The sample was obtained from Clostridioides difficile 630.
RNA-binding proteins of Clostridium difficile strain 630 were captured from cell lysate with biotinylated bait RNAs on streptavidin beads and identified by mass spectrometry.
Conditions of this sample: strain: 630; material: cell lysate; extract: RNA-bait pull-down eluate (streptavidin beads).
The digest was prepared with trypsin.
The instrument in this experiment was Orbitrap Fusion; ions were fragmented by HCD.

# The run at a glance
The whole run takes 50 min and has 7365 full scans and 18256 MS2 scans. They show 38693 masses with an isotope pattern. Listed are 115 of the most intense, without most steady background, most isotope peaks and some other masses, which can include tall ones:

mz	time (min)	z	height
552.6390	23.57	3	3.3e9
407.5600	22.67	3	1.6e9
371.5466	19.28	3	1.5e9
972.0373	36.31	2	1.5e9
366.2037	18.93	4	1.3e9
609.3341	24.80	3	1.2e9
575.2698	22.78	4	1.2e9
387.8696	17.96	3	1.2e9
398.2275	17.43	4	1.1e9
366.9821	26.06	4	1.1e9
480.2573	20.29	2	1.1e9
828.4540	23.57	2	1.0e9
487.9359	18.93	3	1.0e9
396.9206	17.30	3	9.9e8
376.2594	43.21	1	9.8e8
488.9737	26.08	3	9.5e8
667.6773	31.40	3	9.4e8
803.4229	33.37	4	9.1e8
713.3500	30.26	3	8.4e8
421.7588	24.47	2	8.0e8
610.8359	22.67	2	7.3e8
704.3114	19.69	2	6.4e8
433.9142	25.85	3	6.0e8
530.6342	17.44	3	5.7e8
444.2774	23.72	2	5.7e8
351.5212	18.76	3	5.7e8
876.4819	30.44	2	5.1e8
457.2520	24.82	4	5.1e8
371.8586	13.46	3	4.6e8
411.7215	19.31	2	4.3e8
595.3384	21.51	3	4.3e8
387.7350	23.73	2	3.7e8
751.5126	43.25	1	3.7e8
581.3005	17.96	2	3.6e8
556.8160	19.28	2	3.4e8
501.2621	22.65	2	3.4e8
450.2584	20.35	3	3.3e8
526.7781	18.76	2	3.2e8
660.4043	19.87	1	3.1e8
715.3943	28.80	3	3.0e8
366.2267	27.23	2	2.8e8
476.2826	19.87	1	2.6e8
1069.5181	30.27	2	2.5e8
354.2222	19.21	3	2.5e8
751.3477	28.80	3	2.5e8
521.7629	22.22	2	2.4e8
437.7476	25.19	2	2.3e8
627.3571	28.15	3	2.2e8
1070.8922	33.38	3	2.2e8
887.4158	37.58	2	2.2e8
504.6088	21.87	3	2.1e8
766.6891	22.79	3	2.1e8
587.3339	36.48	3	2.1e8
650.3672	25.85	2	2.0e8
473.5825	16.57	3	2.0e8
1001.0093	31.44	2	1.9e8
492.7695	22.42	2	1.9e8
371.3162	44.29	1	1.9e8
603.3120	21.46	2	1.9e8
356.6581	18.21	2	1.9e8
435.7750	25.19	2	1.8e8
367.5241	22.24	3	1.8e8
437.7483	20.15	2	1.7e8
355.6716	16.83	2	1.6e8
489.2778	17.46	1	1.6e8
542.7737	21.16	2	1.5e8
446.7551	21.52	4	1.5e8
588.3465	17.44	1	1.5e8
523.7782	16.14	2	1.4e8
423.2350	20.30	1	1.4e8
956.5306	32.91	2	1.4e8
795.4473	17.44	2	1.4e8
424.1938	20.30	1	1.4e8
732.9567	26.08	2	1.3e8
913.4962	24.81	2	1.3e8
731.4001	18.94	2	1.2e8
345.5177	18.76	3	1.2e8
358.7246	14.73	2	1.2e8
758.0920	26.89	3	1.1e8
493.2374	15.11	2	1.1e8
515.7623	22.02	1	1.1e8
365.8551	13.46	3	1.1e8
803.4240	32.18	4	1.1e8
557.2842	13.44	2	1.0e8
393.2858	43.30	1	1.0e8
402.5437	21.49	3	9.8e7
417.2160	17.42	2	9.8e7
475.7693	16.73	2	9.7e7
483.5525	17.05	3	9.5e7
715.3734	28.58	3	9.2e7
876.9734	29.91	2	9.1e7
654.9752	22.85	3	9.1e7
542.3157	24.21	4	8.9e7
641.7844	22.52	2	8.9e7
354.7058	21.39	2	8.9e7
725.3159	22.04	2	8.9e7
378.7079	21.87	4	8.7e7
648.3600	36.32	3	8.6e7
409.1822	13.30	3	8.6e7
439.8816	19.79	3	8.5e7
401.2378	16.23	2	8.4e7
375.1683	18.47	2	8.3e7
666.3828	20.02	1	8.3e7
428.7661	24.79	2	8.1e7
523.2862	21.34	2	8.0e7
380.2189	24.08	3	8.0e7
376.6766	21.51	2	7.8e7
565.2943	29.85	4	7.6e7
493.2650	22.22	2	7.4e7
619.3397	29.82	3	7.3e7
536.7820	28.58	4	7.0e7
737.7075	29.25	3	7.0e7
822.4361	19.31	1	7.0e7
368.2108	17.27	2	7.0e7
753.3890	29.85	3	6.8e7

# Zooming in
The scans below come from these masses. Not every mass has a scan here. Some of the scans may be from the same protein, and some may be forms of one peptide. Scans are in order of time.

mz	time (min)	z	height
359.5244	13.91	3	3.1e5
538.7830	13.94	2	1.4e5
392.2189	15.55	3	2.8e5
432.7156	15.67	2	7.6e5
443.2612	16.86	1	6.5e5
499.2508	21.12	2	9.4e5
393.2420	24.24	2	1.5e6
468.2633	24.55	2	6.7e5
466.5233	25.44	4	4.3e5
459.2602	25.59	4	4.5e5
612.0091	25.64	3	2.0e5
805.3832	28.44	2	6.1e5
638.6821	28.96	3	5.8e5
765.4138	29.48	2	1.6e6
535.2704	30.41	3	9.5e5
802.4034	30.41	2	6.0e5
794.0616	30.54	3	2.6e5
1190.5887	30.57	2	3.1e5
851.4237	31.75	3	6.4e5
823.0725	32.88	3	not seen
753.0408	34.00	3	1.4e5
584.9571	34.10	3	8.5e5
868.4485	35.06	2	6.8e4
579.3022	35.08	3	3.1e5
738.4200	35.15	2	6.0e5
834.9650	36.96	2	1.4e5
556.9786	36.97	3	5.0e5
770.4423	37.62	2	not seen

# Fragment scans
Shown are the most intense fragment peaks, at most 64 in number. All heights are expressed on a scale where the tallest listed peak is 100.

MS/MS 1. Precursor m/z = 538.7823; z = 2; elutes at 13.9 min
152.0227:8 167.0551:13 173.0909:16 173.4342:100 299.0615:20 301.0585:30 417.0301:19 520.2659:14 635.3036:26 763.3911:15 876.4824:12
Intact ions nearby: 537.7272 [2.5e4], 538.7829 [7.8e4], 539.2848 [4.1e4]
Peak assignments:
520.2659	y5
635.3036	y6 +D
763.3911	y7 +K
876.4824	y8 +L
173.0909	a2
Candidate: AELKDSTGQK
Probability: 90%
Next best: none

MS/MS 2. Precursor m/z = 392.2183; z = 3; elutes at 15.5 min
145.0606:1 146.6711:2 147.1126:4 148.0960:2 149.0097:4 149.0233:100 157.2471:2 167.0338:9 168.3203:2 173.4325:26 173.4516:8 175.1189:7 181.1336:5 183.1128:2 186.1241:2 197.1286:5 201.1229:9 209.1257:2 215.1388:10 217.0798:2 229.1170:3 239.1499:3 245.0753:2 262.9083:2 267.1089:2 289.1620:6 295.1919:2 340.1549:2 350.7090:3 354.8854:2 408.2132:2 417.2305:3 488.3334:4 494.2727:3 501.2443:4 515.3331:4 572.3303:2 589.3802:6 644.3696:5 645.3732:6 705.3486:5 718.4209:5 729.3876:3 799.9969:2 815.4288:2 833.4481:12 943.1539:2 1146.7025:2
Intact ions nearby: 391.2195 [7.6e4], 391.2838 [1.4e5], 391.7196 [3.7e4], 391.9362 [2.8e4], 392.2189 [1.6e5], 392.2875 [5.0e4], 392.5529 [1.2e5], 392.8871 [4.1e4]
Peak assignments:
147.1126	y1 +K
488.3334	y4 +GKR
589.3802	y5 +T
295.1919	y5(2+)
718.4209	y6 +E
833.4481	y7 +D
417.2305	y7(2+)
229.1170	b2 +VE
350.7090	y6-18(2+)
815.4288	y7-18
201.1229	a2
Candidate: VEIDETGKRK
Probability: 95%
Next best: none

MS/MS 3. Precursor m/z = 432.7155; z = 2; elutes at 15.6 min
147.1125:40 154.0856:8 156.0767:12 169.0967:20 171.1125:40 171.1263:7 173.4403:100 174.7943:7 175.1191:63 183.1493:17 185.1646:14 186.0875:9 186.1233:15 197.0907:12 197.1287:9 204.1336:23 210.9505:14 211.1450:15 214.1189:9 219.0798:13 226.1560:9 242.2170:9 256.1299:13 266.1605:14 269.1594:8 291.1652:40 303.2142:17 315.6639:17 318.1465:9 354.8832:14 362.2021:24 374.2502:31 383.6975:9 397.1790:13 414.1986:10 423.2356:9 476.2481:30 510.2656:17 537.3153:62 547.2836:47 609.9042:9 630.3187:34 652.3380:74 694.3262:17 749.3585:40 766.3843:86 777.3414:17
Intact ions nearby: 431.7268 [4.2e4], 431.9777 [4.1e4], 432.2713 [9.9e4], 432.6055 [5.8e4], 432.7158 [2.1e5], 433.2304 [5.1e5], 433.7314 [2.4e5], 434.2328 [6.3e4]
Peak assignments:
147.1125	y1 +K
204.1336	y2 +G
291.1652	y3 +S
362.2021	y4 +A
476.2481	y5 +N
547.2836	y6 +A
694.3262	y7 +M[+15.9949]
171.1125	b2 +GL
318.1465	b3 +M[+15.9949]
186.1233	y2-18
630.3187	y7-64
510.2656	b6-64
Candidate: GLM[+15.9949]ANASGK
Probability: 99%
Next best: none

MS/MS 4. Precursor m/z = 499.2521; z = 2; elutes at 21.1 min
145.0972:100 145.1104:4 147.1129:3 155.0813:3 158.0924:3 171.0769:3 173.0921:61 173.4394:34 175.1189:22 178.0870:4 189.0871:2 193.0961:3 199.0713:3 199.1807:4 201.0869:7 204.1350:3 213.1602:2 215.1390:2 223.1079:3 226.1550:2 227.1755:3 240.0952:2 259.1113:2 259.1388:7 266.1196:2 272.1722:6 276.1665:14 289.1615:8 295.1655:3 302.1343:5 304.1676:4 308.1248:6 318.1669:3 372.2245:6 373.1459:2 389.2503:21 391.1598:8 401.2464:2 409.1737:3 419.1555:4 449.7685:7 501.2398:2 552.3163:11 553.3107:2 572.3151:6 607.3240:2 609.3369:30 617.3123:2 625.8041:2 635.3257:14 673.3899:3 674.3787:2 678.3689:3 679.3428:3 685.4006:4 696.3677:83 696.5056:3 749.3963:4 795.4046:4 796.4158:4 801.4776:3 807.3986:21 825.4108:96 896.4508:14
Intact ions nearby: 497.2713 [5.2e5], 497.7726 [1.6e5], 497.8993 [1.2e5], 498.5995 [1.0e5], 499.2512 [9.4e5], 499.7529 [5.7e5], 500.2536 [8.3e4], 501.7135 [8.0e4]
Peak assignments:
175.1189	y1 +R
276.1665	y2 +T
389.2503	y3 +L
552.3163	y4 +Y
609.3369	y5 +G
696.3677	y6 +S
825.4108	y7 +E
896.4508	y8 +A
173.0921	b2 +TA
302.1343	b3 +E
158.0924	y1-17
259.1388	y2-17
372.2245	y3-17
679.3428	y6-17
807.3986	y7-18
155.0813	b2-18
145.0972	a2
201.0869	int AE
215.1390	int LT
308.1248	int SGY
Candidate: TAESGYLTR
Probability: 99%
Next best: none

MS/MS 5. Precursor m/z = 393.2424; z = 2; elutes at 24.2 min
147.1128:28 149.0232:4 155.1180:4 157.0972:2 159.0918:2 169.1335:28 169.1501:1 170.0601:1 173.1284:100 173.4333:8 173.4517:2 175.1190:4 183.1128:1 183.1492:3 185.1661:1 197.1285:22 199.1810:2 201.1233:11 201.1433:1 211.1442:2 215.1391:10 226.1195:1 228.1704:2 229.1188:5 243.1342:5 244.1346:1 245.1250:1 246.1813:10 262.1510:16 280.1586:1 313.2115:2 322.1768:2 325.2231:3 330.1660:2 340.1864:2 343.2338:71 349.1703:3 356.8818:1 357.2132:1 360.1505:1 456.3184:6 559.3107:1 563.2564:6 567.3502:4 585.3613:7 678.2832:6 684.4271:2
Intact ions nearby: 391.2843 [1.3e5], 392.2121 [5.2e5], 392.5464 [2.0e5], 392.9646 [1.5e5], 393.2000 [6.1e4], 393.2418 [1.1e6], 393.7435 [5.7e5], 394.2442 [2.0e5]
Peak assignments:
147.1128	y1 +K
246.1813	y2 +V
343.2338	y3 +P
456.3184	y4 +I
585.3613	y5 +E
684.4271	y6 +V
201.1233	b2 +TV
330.1660	b3 +E
228.1704	y2-18
325.2231	y3-18
567.3502	y5-18
183.1128	b2-18
173.1284	a2
169.1335	int PV-28
183.1492	int IP-28
197.1285	int PV
211.1442	int IP
215.1391	int EI-28
229.1188	int VE
243.1342	int EI
322.1768	int EIP-18
340.1864	int EIP
Candidate: TVEIPVK
Probability: 95%
Next best: none

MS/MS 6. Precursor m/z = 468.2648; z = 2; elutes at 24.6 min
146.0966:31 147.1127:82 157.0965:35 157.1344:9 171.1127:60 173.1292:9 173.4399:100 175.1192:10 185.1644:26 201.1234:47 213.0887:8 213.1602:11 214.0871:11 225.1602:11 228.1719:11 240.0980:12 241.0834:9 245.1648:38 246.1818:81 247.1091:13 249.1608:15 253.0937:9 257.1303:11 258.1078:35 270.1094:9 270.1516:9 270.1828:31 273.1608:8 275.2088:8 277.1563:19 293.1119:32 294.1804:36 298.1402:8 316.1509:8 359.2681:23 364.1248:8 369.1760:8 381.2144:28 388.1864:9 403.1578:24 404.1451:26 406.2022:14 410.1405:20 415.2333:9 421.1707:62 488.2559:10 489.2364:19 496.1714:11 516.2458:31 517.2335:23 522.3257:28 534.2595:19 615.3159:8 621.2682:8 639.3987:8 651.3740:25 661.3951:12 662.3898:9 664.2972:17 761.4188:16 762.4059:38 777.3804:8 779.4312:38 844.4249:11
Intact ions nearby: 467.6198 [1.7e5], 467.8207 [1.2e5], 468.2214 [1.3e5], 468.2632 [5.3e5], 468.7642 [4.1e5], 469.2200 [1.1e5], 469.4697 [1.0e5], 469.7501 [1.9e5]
Peak assignments:
147.1127	y1 +K
246.1818	y2 +V
359.2681	y3 +I
522.3257	y4 +Y
651.3740	y5 +E
779.4312	y6 +Q
157.0965	b2 +GV
228.1719	y2-18
761.4188	y6-18
762.4059	y6-17
381.2144	y6-18(2+)
421.1707	int QEY
534.2595	int QEYI
Candidate: GVQEYIVK
Probability: 99%
Next best: none

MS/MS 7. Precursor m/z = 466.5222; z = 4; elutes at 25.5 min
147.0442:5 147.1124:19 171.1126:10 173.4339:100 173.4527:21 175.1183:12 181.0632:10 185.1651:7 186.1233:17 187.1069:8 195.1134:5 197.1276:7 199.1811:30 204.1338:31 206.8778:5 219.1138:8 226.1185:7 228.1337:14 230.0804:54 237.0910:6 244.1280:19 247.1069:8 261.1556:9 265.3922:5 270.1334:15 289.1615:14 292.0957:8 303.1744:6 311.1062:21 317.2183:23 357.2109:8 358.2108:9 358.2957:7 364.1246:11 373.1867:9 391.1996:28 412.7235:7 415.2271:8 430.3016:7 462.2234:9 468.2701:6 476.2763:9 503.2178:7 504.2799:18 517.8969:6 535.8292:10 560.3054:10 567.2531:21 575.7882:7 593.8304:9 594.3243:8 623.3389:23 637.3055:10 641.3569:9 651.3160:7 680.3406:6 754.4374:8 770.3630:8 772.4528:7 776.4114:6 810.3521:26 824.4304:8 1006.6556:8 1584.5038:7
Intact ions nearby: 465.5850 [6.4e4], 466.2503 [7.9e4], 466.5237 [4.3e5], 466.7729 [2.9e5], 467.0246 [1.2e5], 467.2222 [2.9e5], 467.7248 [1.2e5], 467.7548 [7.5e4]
Peak assignments:
147.1124	y1 +K
204.1338	y2 +G
317.2183	y3 +L
430.3016	y4 +I
772.4528	y7 +ENV
535.8292	y10(2+) +GLK
186.1233	b2 +GK
567.2531	b5 +EDH
680.3406	b6 +L
187.1069	y2-17
754.4374	y7-18
Candidate: GKEDHLIGLKENVILGK
Probability: 99%
Next best: none

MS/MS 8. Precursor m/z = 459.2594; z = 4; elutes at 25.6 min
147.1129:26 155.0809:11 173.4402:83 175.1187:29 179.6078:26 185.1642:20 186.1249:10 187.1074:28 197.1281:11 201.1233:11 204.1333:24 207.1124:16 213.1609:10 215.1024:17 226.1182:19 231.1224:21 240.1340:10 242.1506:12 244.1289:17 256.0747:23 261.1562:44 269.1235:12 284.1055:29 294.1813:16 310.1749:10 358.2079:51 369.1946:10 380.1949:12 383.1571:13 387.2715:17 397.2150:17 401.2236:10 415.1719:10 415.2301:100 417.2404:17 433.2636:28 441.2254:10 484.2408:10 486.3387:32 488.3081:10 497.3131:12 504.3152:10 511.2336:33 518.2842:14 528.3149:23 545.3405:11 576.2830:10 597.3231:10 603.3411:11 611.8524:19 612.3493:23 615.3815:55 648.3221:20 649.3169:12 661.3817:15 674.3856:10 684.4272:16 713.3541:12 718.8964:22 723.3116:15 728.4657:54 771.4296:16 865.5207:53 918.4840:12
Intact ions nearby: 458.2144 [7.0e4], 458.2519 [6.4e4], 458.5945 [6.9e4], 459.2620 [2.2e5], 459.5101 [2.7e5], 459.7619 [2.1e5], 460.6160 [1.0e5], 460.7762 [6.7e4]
Peak assignments:
175.1187	y1 +R
387.2715	y3 +IV
486.3387	y4 +V
615.3815	y5 +E
728.4657	y6 +I
865.5207	y7 +H
433.2636	y7(2+)
497.3131	y8(2+) +K
611.8524	y10(2+) +ND
661.3817	y11(2+) +V
718.8964	y12(2+) +D
242.1506	b2 +LQ
488.3081	y8-18(2+)
380.1949	int HIE
612.3493	y10(2+) iso1
Candidate: LQGVDVNDKHIEVIVR
Probability: 99%
Next best: none

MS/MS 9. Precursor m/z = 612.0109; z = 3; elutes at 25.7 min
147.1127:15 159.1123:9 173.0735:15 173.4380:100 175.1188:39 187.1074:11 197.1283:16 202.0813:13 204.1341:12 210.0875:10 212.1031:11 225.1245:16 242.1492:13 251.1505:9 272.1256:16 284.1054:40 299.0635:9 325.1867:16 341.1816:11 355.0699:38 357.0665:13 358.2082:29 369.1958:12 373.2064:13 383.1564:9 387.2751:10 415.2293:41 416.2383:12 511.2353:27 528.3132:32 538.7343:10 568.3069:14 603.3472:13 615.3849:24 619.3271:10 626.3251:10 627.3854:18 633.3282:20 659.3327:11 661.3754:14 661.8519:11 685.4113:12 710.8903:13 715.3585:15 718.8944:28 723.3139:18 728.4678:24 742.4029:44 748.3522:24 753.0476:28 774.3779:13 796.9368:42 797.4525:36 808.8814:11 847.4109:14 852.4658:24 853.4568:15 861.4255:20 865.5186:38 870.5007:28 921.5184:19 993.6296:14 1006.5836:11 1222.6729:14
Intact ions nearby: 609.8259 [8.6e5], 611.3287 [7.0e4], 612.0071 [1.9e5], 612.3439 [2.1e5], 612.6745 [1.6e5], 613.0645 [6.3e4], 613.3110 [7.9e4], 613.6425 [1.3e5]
Same neutral mass as scan 8, at another charge and at about the same time. The peaks in common include that scan's b2, y1, y3, y5, y6, y7, y11(2+) and y12(2+).
Peak assignments:
175.1188	y1 +R
387.2751	y3 +IV
615.3849	y5 +EV
728.4678	y6 +I
865.5186	y7 +H
993.6296	y8 +K
1222.6729	y10 +ND
661.3754	y11(2+) +V
718.8944	y12(2+) +D
796.9368	y14(2+) +GV
242.1492	b2 +LQ
603.3472	y10-17(2+)
852.4658	y15-17(2+)
225.1245	b2-17
272.1256	int GVD
Candidate: LQGVDVNDKHIEVIVR
Probability: 99%
Next best: none

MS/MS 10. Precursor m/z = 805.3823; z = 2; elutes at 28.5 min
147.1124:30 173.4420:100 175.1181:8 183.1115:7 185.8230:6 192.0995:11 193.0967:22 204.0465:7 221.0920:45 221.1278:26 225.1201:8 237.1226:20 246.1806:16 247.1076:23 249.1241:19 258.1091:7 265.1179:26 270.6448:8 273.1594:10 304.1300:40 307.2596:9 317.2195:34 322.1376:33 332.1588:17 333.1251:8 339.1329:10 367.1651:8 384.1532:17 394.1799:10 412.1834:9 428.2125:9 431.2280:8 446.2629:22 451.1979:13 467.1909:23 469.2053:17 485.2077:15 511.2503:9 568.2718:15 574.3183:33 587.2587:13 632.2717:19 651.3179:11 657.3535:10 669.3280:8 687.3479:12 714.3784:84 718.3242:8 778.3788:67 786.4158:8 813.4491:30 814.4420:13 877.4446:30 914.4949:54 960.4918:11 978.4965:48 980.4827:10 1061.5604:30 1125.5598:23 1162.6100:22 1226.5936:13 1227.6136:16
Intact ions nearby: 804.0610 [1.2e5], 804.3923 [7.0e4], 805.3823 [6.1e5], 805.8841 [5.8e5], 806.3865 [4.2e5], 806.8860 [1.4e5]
Peak assignments:
147.1124	y1 +K
246.1806	y2 +V
317.2195	y3 +A
446.2629	y4 +E
574.3183	y6 +GA
778.3788	y8 +GM[+15.9949]
877.4446	y9 +V
978.4965	y10 +T
1125.5598	y11 +F
1226.5936	y12 +T
221.0920	b2 +YG
384.1532	b3 +Y
485.2077	b4 +T
632.2717	b5 +F
657.3535	y7-64
714.3784	y8-64
813.4491	y9-64
914.4949	y10-64
960.4918	y10-18
1061.5604	y11-64
1162.6100	y12-64
467.1909	b4-18
193.0967	a2
258.1091	int GAE
304.1300	int VGM[+15.9949]
322.1376	int GYT
333.1251	int GM[+15.9949]GA
412.1834	int YTF
469.2053	int GYTF
Candidate: YGYTFTVGM[+15.9949]GAEAVK
Probability: 99%
Next best: none

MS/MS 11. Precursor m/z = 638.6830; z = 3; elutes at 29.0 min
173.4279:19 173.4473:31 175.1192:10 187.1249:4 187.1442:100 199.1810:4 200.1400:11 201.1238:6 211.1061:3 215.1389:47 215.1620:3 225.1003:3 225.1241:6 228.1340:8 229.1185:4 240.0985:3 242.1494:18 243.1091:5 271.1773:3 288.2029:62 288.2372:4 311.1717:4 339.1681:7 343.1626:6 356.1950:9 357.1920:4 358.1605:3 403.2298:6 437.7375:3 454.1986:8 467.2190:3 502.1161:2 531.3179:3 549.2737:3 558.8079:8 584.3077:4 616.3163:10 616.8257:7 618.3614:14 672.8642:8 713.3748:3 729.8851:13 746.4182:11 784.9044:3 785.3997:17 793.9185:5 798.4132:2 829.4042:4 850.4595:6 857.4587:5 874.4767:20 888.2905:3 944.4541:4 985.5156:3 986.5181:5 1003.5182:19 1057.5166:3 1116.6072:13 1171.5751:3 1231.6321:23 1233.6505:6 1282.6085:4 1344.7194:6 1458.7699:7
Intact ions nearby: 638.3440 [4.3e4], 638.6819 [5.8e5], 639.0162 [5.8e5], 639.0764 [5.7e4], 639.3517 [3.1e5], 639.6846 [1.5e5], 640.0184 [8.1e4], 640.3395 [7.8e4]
Peak assignments:
175.1192	y1 +R
288.2029	y2 +L
403.2298	y3 +D
531.3179	y4 +K
618.3614	y5 +S
746.4182	y6 +Q
874.4767	y7 +Q
437.7375	y7(2+)
1003.5182	y8 +E
1116.6072	y9 +L
558.8079	y9(2+)
1231.6321	y10 +D
616.3163	y10(2+)
1344.7194	y11 +I
672.8642	y11(2+)
1458.7699	y12 +N
729.8851	y12(2+)
793.9185	y13(2+) +Q
850.4595	y14(2+) +L
215.1389	b2 +TL
271.1773	y2-17
857.4587	y7-17
985.5156	y8-18
784.9044	y13-18(2+)
785.3997	y13-17(2+)
187.1442	a2
200.1400	int NI-28
201.1238	int ID-28
228.1340	int NI
229.1185	int ID
242.1494	int LQ
243.1091	int QN
343.1626	int NID
356.1950	int LQN
358.1605	int DLE
Candidate: TLLQNIDLEQQSKDLR
Probability: 99%
Next best: none

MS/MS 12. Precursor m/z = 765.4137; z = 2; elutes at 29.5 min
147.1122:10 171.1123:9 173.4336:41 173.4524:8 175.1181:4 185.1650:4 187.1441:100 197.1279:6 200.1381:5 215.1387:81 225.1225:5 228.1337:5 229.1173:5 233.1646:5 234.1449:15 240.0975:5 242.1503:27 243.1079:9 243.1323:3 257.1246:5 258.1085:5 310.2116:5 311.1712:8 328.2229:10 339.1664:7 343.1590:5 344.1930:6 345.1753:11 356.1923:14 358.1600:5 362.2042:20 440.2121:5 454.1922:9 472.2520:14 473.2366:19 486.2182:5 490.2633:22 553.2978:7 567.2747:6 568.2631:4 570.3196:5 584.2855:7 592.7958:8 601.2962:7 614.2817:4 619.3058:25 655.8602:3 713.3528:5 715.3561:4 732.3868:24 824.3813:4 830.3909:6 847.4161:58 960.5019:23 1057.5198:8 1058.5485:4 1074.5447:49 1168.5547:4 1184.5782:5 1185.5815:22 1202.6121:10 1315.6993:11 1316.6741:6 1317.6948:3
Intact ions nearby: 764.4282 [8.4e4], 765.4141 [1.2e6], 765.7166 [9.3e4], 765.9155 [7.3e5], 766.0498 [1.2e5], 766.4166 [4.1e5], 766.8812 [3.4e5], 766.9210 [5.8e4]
Against scan 11, this peptide measures about 384.21 Da lighter. The peaks in common include that scan's b2. Shifted by that mass: that scan's y5 to 234.1449 (y2 here), y6 to 362.2042 (y3 here), y7 to 490.2633 (y4 here), y8 to 619.3058 (y5 here), y9 to 732.3868 (y6 here).
Peak assignments:
147.1122	y1 +K
234.1449	y2 +S
362.2042	y3 +Q
490.2633	y4 +Q
619.3058	y5 +E
732.3868	y6 +L
847.4161	y7 +D
960.5019	y8 +I
1074.5447	y9 +N
1202.6121	y10 +Q
1315.6993	y11 +L
215.1387	b2 +TL
328.2229	b3 +L
570.3196	b5 +QN
344.1930	y3-18
345.1753	y3-17
472.2520	y4-18
473.2366	y4-17
601.2962	y5-18
715.3561	y6-17
830.3909	y7-17
1057.5198	y9-17
1185.5815	y10-17
592.7958	y10-18(2+)
197.1279	b2-18
310.2116	b3-18
553.2978	b5-17
187.1441	a2
200.1381	int NI-28
225.1225	int LE-18
228.1337	int NI
229.1173	int ID
240.0975	int EQ-18
242.1503	int LQ
243.1079	int QN
243.1323	int LE
257.1246	int QQ
258.1085	int EQ
343.1590	int NID
356.1923	int LQN
358.1600	int DLE
486.2182	int DLEQ
Candidate: TLLQNIDLEQQSK
Probability: 99%
Next best: none

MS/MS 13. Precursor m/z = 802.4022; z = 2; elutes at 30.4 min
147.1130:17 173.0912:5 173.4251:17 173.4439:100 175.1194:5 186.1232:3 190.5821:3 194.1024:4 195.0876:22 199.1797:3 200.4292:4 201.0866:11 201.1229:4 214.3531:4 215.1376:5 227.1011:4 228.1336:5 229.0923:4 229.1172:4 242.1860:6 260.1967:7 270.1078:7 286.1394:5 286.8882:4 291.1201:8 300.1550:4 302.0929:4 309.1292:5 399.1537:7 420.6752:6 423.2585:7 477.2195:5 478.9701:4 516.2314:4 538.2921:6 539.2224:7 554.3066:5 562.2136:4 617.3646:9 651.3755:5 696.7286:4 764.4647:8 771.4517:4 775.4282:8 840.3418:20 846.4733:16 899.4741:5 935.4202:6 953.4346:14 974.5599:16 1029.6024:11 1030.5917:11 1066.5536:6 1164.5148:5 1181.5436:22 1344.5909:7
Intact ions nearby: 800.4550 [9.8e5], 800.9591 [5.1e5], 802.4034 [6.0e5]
Peak assignments:
147.1130	y1 +K
260.1967	y2 +I
423.2585	y3 +Y
538.2921	y4 +D
651.3755	y5 +L
764.4647	y6 +L
195.0876	b2 +HG
309.1292	b3 +N
539.2224	b5 +TE
840.3418	b8 +TAE
420.6752	b8(2+)
953.4346	b9 +L
477.2195	b9(2+)
1181.5436	b11 +LD
1344.5909	b12 +Y
242.1860	y2-18
291.1201	b3-18
935.4202	b9-18
1164.5148	b11-17
Candidate: HGNTETAELLDYIK
Probability: 99%
Next best: none

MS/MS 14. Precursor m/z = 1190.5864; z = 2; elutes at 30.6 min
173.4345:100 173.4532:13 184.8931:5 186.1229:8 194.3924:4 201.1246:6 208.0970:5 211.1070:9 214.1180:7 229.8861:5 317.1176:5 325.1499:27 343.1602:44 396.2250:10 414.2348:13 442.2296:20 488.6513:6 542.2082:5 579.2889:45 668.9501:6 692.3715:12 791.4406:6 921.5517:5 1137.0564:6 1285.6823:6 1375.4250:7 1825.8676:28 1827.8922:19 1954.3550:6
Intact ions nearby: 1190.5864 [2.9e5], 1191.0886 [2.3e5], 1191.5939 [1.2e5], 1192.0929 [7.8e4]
Peak assignments:
579.2889	y5
692.3715	y6 +I
791.4406	y7 +V
1825.8676	y16
343.1602	b3 +EVN
442.2296	b4 +V
211.1070	b2-18
325.1499	b3-18
201.1246	a2
414.2348	a4
186.1229	int VN-28
214.1180	int VN
542.2082	int PEEGE
Candidate: EVNVIPEEGETQTYVIPYGSR
Probability: 90%
Next best: none

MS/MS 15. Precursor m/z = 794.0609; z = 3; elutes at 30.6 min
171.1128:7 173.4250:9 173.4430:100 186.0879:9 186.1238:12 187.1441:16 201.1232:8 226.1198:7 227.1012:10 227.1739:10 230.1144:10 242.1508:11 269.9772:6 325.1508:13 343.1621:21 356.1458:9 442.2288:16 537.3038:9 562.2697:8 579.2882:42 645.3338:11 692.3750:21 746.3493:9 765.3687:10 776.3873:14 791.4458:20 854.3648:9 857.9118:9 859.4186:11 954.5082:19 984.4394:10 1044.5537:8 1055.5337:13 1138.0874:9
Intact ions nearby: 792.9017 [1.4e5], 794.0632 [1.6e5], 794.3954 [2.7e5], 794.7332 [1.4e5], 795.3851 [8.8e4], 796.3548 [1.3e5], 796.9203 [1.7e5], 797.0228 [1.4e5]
Same neutral mass as scan 14, at another charge and at about the same time. The peaks in common include scan 14's b3, b4, y5, y6 and y7.
Peak assignments:
579.2882	y5
692.3750	y6 +I
791.4458	y7 +V
954.5082	y8 +Y
1055.5337	y9 +T
343.1621	b3 +EVN
442.2288	b4 +V
562.2697	y5-17
325.1508	b3-18
537.3038	b5-18
201.1232	a2
356.1458	int PEE
Candidate: EVNVIPEEGETQTYVIPYGSR
Probability: 90%
Next best: none

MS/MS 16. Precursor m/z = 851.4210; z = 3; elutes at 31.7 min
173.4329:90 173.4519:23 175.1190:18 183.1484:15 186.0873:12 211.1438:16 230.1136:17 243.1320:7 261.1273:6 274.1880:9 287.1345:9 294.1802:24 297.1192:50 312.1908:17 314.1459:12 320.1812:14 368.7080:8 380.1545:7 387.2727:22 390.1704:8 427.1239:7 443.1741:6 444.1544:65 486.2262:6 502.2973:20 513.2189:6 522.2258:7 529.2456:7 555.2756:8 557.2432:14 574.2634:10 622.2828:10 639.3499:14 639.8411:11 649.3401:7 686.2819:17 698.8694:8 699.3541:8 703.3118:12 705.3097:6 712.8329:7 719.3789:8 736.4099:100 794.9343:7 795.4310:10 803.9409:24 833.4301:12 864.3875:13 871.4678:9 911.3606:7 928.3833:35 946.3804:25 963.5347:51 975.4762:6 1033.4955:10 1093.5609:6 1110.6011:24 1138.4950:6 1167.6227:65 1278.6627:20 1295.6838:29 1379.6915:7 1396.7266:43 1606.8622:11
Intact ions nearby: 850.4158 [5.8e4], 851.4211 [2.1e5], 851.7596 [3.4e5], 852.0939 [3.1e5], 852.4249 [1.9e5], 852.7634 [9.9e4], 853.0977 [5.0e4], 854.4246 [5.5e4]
Peak assignments:
175.1190	y1 +R
274.1880	y2 +V
387.2727	y3 +I
502.2973	y4 +D
639.3499	y5 +H
320.1812	y5(2+)
736.4099	y6 +P
368.7080	y6(2+)
963.5347	y8 +IN
1110.6011	y9 +F
1167.6227	y10 +G
1295.6838	y11 +Q
1396.7266	y12 +T
698.8694	y12(2+)
1606.8622	y14 +PL
803.9409	y14(2+)
186.0873	b2 +QG
314.1459	b3 +Q
574.2634	b5 +M[+15.9949]L
703.3118	b6 +E
946.3804	b9 +AGD
719.3789	y6-17
833.4301	y7-17
1278.6627	y11-17
1379.6915	y12-17
794.9343	y14-18(2+)
795.4310	y14-17(2+)
297.1192	b3-17
443.1741	b4-18
444.1544	b4-17
557.2432	b5-17
686.2819	b6-17
928.3833	b9-18
183.1484	int PL-28
211.1438	int PL
230.1136	int TQ
243.1320	int LE
261.1273	int M[+15.9949]L
287.1345	int TQG
294.1802	int PLT-18
312.1908	int PLT
390.1704	int M[+15.9949]LE
Candidate: QGQM[+15.9949]LEAGDPLTQGFINPHDIVR
Probability: 99%
Next best: none

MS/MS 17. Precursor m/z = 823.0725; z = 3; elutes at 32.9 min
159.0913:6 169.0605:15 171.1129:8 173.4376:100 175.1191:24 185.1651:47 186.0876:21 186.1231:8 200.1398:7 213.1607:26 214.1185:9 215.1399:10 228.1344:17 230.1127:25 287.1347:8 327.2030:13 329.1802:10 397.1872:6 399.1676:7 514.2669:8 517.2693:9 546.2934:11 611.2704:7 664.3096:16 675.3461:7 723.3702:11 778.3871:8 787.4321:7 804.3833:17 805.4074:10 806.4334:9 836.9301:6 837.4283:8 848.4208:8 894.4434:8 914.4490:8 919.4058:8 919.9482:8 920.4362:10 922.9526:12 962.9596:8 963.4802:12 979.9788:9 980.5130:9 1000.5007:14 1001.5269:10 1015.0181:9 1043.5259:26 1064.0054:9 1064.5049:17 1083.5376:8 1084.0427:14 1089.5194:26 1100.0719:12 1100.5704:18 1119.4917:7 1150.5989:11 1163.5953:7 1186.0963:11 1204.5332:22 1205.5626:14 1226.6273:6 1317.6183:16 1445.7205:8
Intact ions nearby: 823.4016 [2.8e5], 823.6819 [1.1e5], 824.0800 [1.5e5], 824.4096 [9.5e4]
Peak assignments:
175.1191	y1 +R
517.2693	y5
664.3096	y6 +M[+15.9949]
848.4208	y8 +AL
1064.5049	y10 +TD
1163.5953	y11 +V
919.9482	y17(2+)
213.1607	b2 +VI
1089.5194	b20(2+)
1000.5007	y10-64
185.1651	a2
228.1344	int GGL
159.0913	imm W
Candidate: VIETWTETTDKVTDALM[+15.9949]GGLDR
Probability: 90%
Next best: none

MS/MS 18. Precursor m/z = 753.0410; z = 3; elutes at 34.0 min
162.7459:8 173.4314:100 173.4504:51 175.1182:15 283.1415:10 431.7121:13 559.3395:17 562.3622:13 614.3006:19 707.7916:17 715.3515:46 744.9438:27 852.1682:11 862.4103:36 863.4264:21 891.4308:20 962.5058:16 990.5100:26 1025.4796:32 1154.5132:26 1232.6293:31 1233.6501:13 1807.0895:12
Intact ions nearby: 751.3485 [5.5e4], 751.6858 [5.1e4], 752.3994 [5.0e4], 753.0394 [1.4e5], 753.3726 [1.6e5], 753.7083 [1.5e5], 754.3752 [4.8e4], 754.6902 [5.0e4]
Peak assignments:
175.1182	y1 +R
614.3006	y6
715.3515	y7 +T
862.4103	y8 +F
431.7121	y8(2+)
1025.4796	y9 +Y
1154.5132	y10 +E
891.4308	b8
990.5100	b9 +V
1232.6293	b11 +LE
962.5058	a9
Candidate: SNFREGLSVLEYFTSSHGAR
Probability: 90%
Next best: none

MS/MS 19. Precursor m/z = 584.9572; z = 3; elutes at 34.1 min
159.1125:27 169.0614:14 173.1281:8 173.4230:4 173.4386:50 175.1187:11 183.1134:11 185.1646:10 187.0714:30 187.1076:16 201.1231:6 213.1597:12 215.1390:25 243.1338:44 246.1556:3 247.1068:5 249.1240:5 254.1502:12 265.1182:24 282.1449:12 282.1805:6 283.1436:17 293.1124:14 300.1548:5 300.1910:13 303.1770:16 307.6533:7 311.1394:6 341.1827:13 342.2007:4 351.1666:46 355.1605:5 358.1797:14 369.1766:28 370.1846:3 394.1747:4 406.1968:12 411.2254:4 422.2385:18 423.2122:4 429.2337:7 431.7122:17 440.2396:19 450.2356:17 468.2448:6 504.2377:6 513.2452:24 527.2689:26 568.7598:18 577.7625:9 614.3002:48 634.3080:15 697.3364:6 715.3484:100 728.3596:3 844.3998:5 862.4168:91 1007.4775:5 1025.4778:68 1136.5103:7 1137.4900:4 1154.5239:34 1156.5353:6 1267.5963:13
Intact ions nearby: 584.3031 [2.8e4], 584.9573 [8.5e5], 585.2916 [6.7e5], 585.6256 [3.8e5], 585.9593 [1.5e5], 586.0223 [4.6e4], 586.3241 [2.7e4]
Against scan 18, the neutral mass is about 504.25 Da lighter. The peaks in common include scan 18's y1, y6, y7, y8, y8(2+), y9 and y10.
Peak assignments:
175.1187	y1 +R
246.1556	y2 +A
303.1770	y3 +G
440.2396	y4 +H
527.2689	y5 +S
614.3002	y6 +S
307.6533	y6(2+)
715.3484	y7 +T
358.1797	y7(2+)
862.4168	y8 +F
431.7122	y8(2+)
1025.4778	y9 +Y
513.2452	y9(2+)
1154.5239	y10 +E
577.7625	y10(2+)
1267.5963	y11 +L
634.3080	y11(2+)
187.0714	b2 +EG
300.1548	b3 +L
423.2122	y4-17
697.3364	y7-18
844.3998	y8-18
1007.4775	y9-18
504.2377	y9-18(2+)
1136.5103	y10-18
1137.4900	y10-17
568.7598	y10-18(2+)
169.0614	b2-18
282.1449	b3-18
369.1766	b4-18
468.2448	b5-18
159.1125	int SV-28
173.1281	int LS-28
183.1134	int LS-18
185.1646	int VL-28
187.1076	int SV
201.1231	int LS
213.1597	int VL
215.1390	int LE-28
243.1338	int LE
249.1240	int FT
265.1182	int EY-28
282.1805	int LSV-18
283.1436	int YF-28
293.1124	int EY
300.1910	int LSV
311.1394	int YF
342.2007	int VLE
406.1968	int LEY
429.2337	int SVLE
Candidate: EGLSVLEYFTSSHGAR
Probability: 99%
Next best: none

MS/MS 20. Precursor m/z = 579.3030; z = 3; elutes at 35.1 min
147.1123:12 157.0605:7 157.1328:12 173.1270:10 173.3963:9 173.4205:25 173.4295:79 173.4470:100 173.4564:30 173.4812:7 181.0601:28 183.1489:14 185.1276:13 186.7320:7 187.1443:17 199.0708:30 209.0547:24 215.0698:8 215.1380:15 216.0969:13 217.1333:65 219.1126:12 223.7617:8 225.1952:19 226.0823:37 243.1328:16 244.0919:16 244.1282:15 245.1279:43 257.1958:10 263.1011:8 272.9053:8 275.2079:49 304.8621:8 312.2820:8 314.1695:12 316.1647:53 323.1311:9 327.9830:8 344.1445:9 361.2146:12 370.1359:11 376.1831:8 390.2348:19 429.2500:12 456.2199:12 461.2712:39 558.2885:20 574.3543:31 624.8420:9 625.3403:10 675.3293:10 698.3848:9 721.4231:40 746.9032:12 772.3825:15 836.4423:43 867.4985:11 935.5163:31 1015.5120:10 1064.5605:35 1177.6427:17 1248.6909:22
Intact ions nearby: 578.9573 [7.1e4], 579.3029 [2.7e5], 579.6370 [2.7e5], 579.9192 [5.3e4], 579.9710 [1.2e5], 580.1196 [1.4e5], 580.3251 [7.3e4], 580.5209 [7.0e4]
Peak assignments:
147.1123	y1 +K
275.2079	y2 +K
390.2348	y3 +D
461.2712	y4 +A
574.3543	y5 +L
721.4231	y6 +F
361.2146	y6(2+)
836.4423	y7 +D
935.5163	y8 +V
1064.5605	y9 +E
1177.6427	y10 +L
1248.6909	y11 +A
624.8420	y11(2+)
746.9032	y13(2+) +PF
244.0919	b2 +EN
257.1958	y2-18
226.0823	b2-18
323.1311	b3-18
216.0969	a2
314.1695	int ALE
316.1647	int PFA
344.1445	int EVD
376.1831	int DFL
429.2500	int PFAL
558.2885	int PFALE
625.3403	y11(2+) iso1
Candidate: ENPFALEVDFLADKK
Probability: 99%
Next best: none

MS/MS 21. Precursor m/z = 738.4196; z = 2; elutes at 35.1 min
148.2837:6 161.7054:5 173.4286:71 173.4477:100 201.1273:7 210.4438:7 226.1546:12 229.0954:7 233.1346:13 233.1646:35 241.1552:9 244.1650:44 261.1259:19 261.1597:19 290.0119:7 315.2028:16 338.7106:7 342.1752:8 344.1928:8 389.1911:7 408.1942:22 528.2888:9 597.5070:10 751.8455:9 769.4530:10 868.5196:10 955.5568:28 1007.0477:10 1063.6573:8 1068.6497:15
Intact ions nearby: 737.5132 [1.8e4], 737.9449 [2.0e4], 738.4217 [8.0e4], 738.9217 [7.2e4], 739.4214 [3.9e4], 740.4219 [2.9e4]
Peak assignments:
244.1650	y2 +PK
315.2028	y3 +A
769.4530	y7
868.5196	y8 +V
955.5568	y9 +S
1068.6497	y10 +L
261.1597	b2 +FL
408.1942	b3 +M[+15.9949]
226.1546	y2-18
233.1646	a2
342.1752	int NNI
Candidate: FLM[+15.9949]LSVNNILAPK
Probability: 99%
Next best: none

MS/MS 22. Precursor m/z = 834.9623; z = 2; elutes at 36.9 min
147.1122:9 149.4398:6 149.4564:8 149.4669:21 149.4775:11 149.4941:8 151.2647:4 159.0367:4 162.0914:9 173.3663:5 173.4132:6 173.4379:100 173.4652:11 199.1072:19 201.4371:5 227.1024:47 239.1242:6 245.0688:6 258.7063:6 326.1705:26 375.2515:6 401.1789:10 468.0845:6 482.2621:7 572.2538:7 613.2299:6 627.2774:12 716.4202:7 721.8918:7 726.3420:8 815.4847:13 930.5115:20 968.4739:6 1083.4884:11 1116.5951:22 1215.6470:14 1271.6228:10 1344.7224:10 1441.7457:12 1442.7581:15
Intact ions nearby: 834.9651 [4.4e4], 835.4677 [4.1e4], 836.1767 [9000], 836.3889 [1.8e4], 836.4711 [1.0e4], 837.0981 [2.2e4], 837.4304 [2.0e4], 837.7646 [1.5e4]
Peak assignments:
147.1122	y1 +K
716.4202	y6
815.4847	y7 +V
930.5115	y8 +D
1116.5951	y9 +W
1215.6470	y10 +V
1344.7224	y11 +E
1441.7457	y12 +P
326.1705	int PEV
401.1789	int VWD
627.2774	int PEVWD
726.3420	int PEVWDV
1442.7581	y12 iso1
Candidate: VKPEVWDVLEDVIK
Probability: 99%
Next best: none

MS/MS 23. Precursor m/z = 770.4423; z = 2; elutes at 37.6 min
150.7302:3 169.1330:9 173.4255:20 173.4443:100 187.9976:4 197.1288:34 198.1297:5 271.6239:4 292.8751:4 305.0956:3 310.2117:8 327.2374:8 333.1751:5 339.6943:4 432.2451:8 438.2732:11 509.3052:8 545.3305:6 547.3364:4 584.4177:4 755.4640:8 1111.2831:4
Peak assignments:
333.1751	y3 +EGK
432.2451	y4 +V
545.3305	y5 +L
755.4640	y7 +PI
197.1288	b2 +[+26.0157]-LG
310.2117	b3 +I
438.2732	b4 +Q
509.3052	b5 +A
169.1330	a2
198.1297	b2 iso1
Candidate: [+26.0157]-LGIQAFEPILVEGK
Probability: 90%
Next best: none

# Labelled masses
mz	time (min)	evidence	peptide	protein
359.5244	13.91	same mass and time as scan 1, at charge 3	AELKDSTGQK	rpoC
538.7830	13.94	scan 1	AELKDSTGQK	rpoC
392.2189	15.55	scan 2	VEIDETGKRK	rpoC
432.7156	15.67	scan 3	GLM[+15.9949]ANASGK	rpoC
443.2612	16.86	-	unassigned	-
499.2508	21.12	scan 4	TAESGYLTR	rpoC
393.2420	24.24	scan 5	TVEIPVK	rpoC
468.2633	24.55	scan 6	GVQEYIVK	rpoC
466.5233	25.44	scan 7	GKEDHLIGLKENVILGK	rpoC
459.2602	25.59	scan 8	LQGVDVNDKHIEVIVR	rpoC
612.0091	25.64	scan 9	LQGVDVNDKHIEVIVR	rpoC
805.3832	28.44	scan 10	YGYTFTVGM[+15.9949]GAEAVK	rpoC
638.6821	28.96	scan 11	TLLQNIDLEQQSKDLR	rpoC
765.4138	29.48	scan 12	TLLQNIDLEQQSK	rpoC
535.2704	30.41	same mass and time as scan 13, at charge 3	HGNTETAELLDYIK	rpoC
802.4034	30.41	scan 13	HGNTETAELLDYIK	rpoC
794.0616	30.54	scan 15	EVNVIPEEGETQTYVIPYGSR	rpoC
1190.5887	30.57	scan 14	EVNVIPEEGETQTYVIPYGSR	rpoC
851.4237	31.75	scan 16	QGQM[+15.9949]LEAGDPLTQGFINPHDIVR	rpoC
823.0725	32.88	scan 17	VIETWTETTDKVTDALM[+15.9949]GGLDR	rpoC
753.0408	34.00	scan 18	SNFREGLSVLEYFTSSHGAR	rpoC
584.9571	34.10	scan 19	EGLSVLEYFTSSHGAR	rpoC
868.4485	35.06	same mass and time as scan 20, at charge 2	ENPFALEVDFLADKK	rpoC
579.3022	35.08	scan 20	ENPFALEVDFLADKK	rpoC
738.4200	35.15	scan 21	FLM[+15.9949]LSVNNILAPK	rpoC
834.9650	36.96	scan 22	VKPEVWDVLEDVIK	rpoC
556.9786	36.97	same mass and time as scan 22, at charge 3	VKPEVWDVLEDVIK	rpoC
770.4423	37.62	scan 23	[+26.0157]-LGIQAFEPILVEGK	rpoC

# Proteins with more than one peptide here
- Scans 1, 2, 3, 4, 5, 6, 7, 8, 9, 10, 11, 12, 13, 14, 15, 16, 17, 18, 19, 20, 21, 22 and 23: 21 peptides of DNA-directed RNA polymerase subunit beta' (rpoC, Q18CF3). These scans cover residues 162-202, 393-406, 421-434, 471-483, 576-590, 603-616, 673-694, 721-756, 766-774, 950-980, 985-1007, 1013-1020, 1028-1043 and 1124-1140 of its 1161 residues.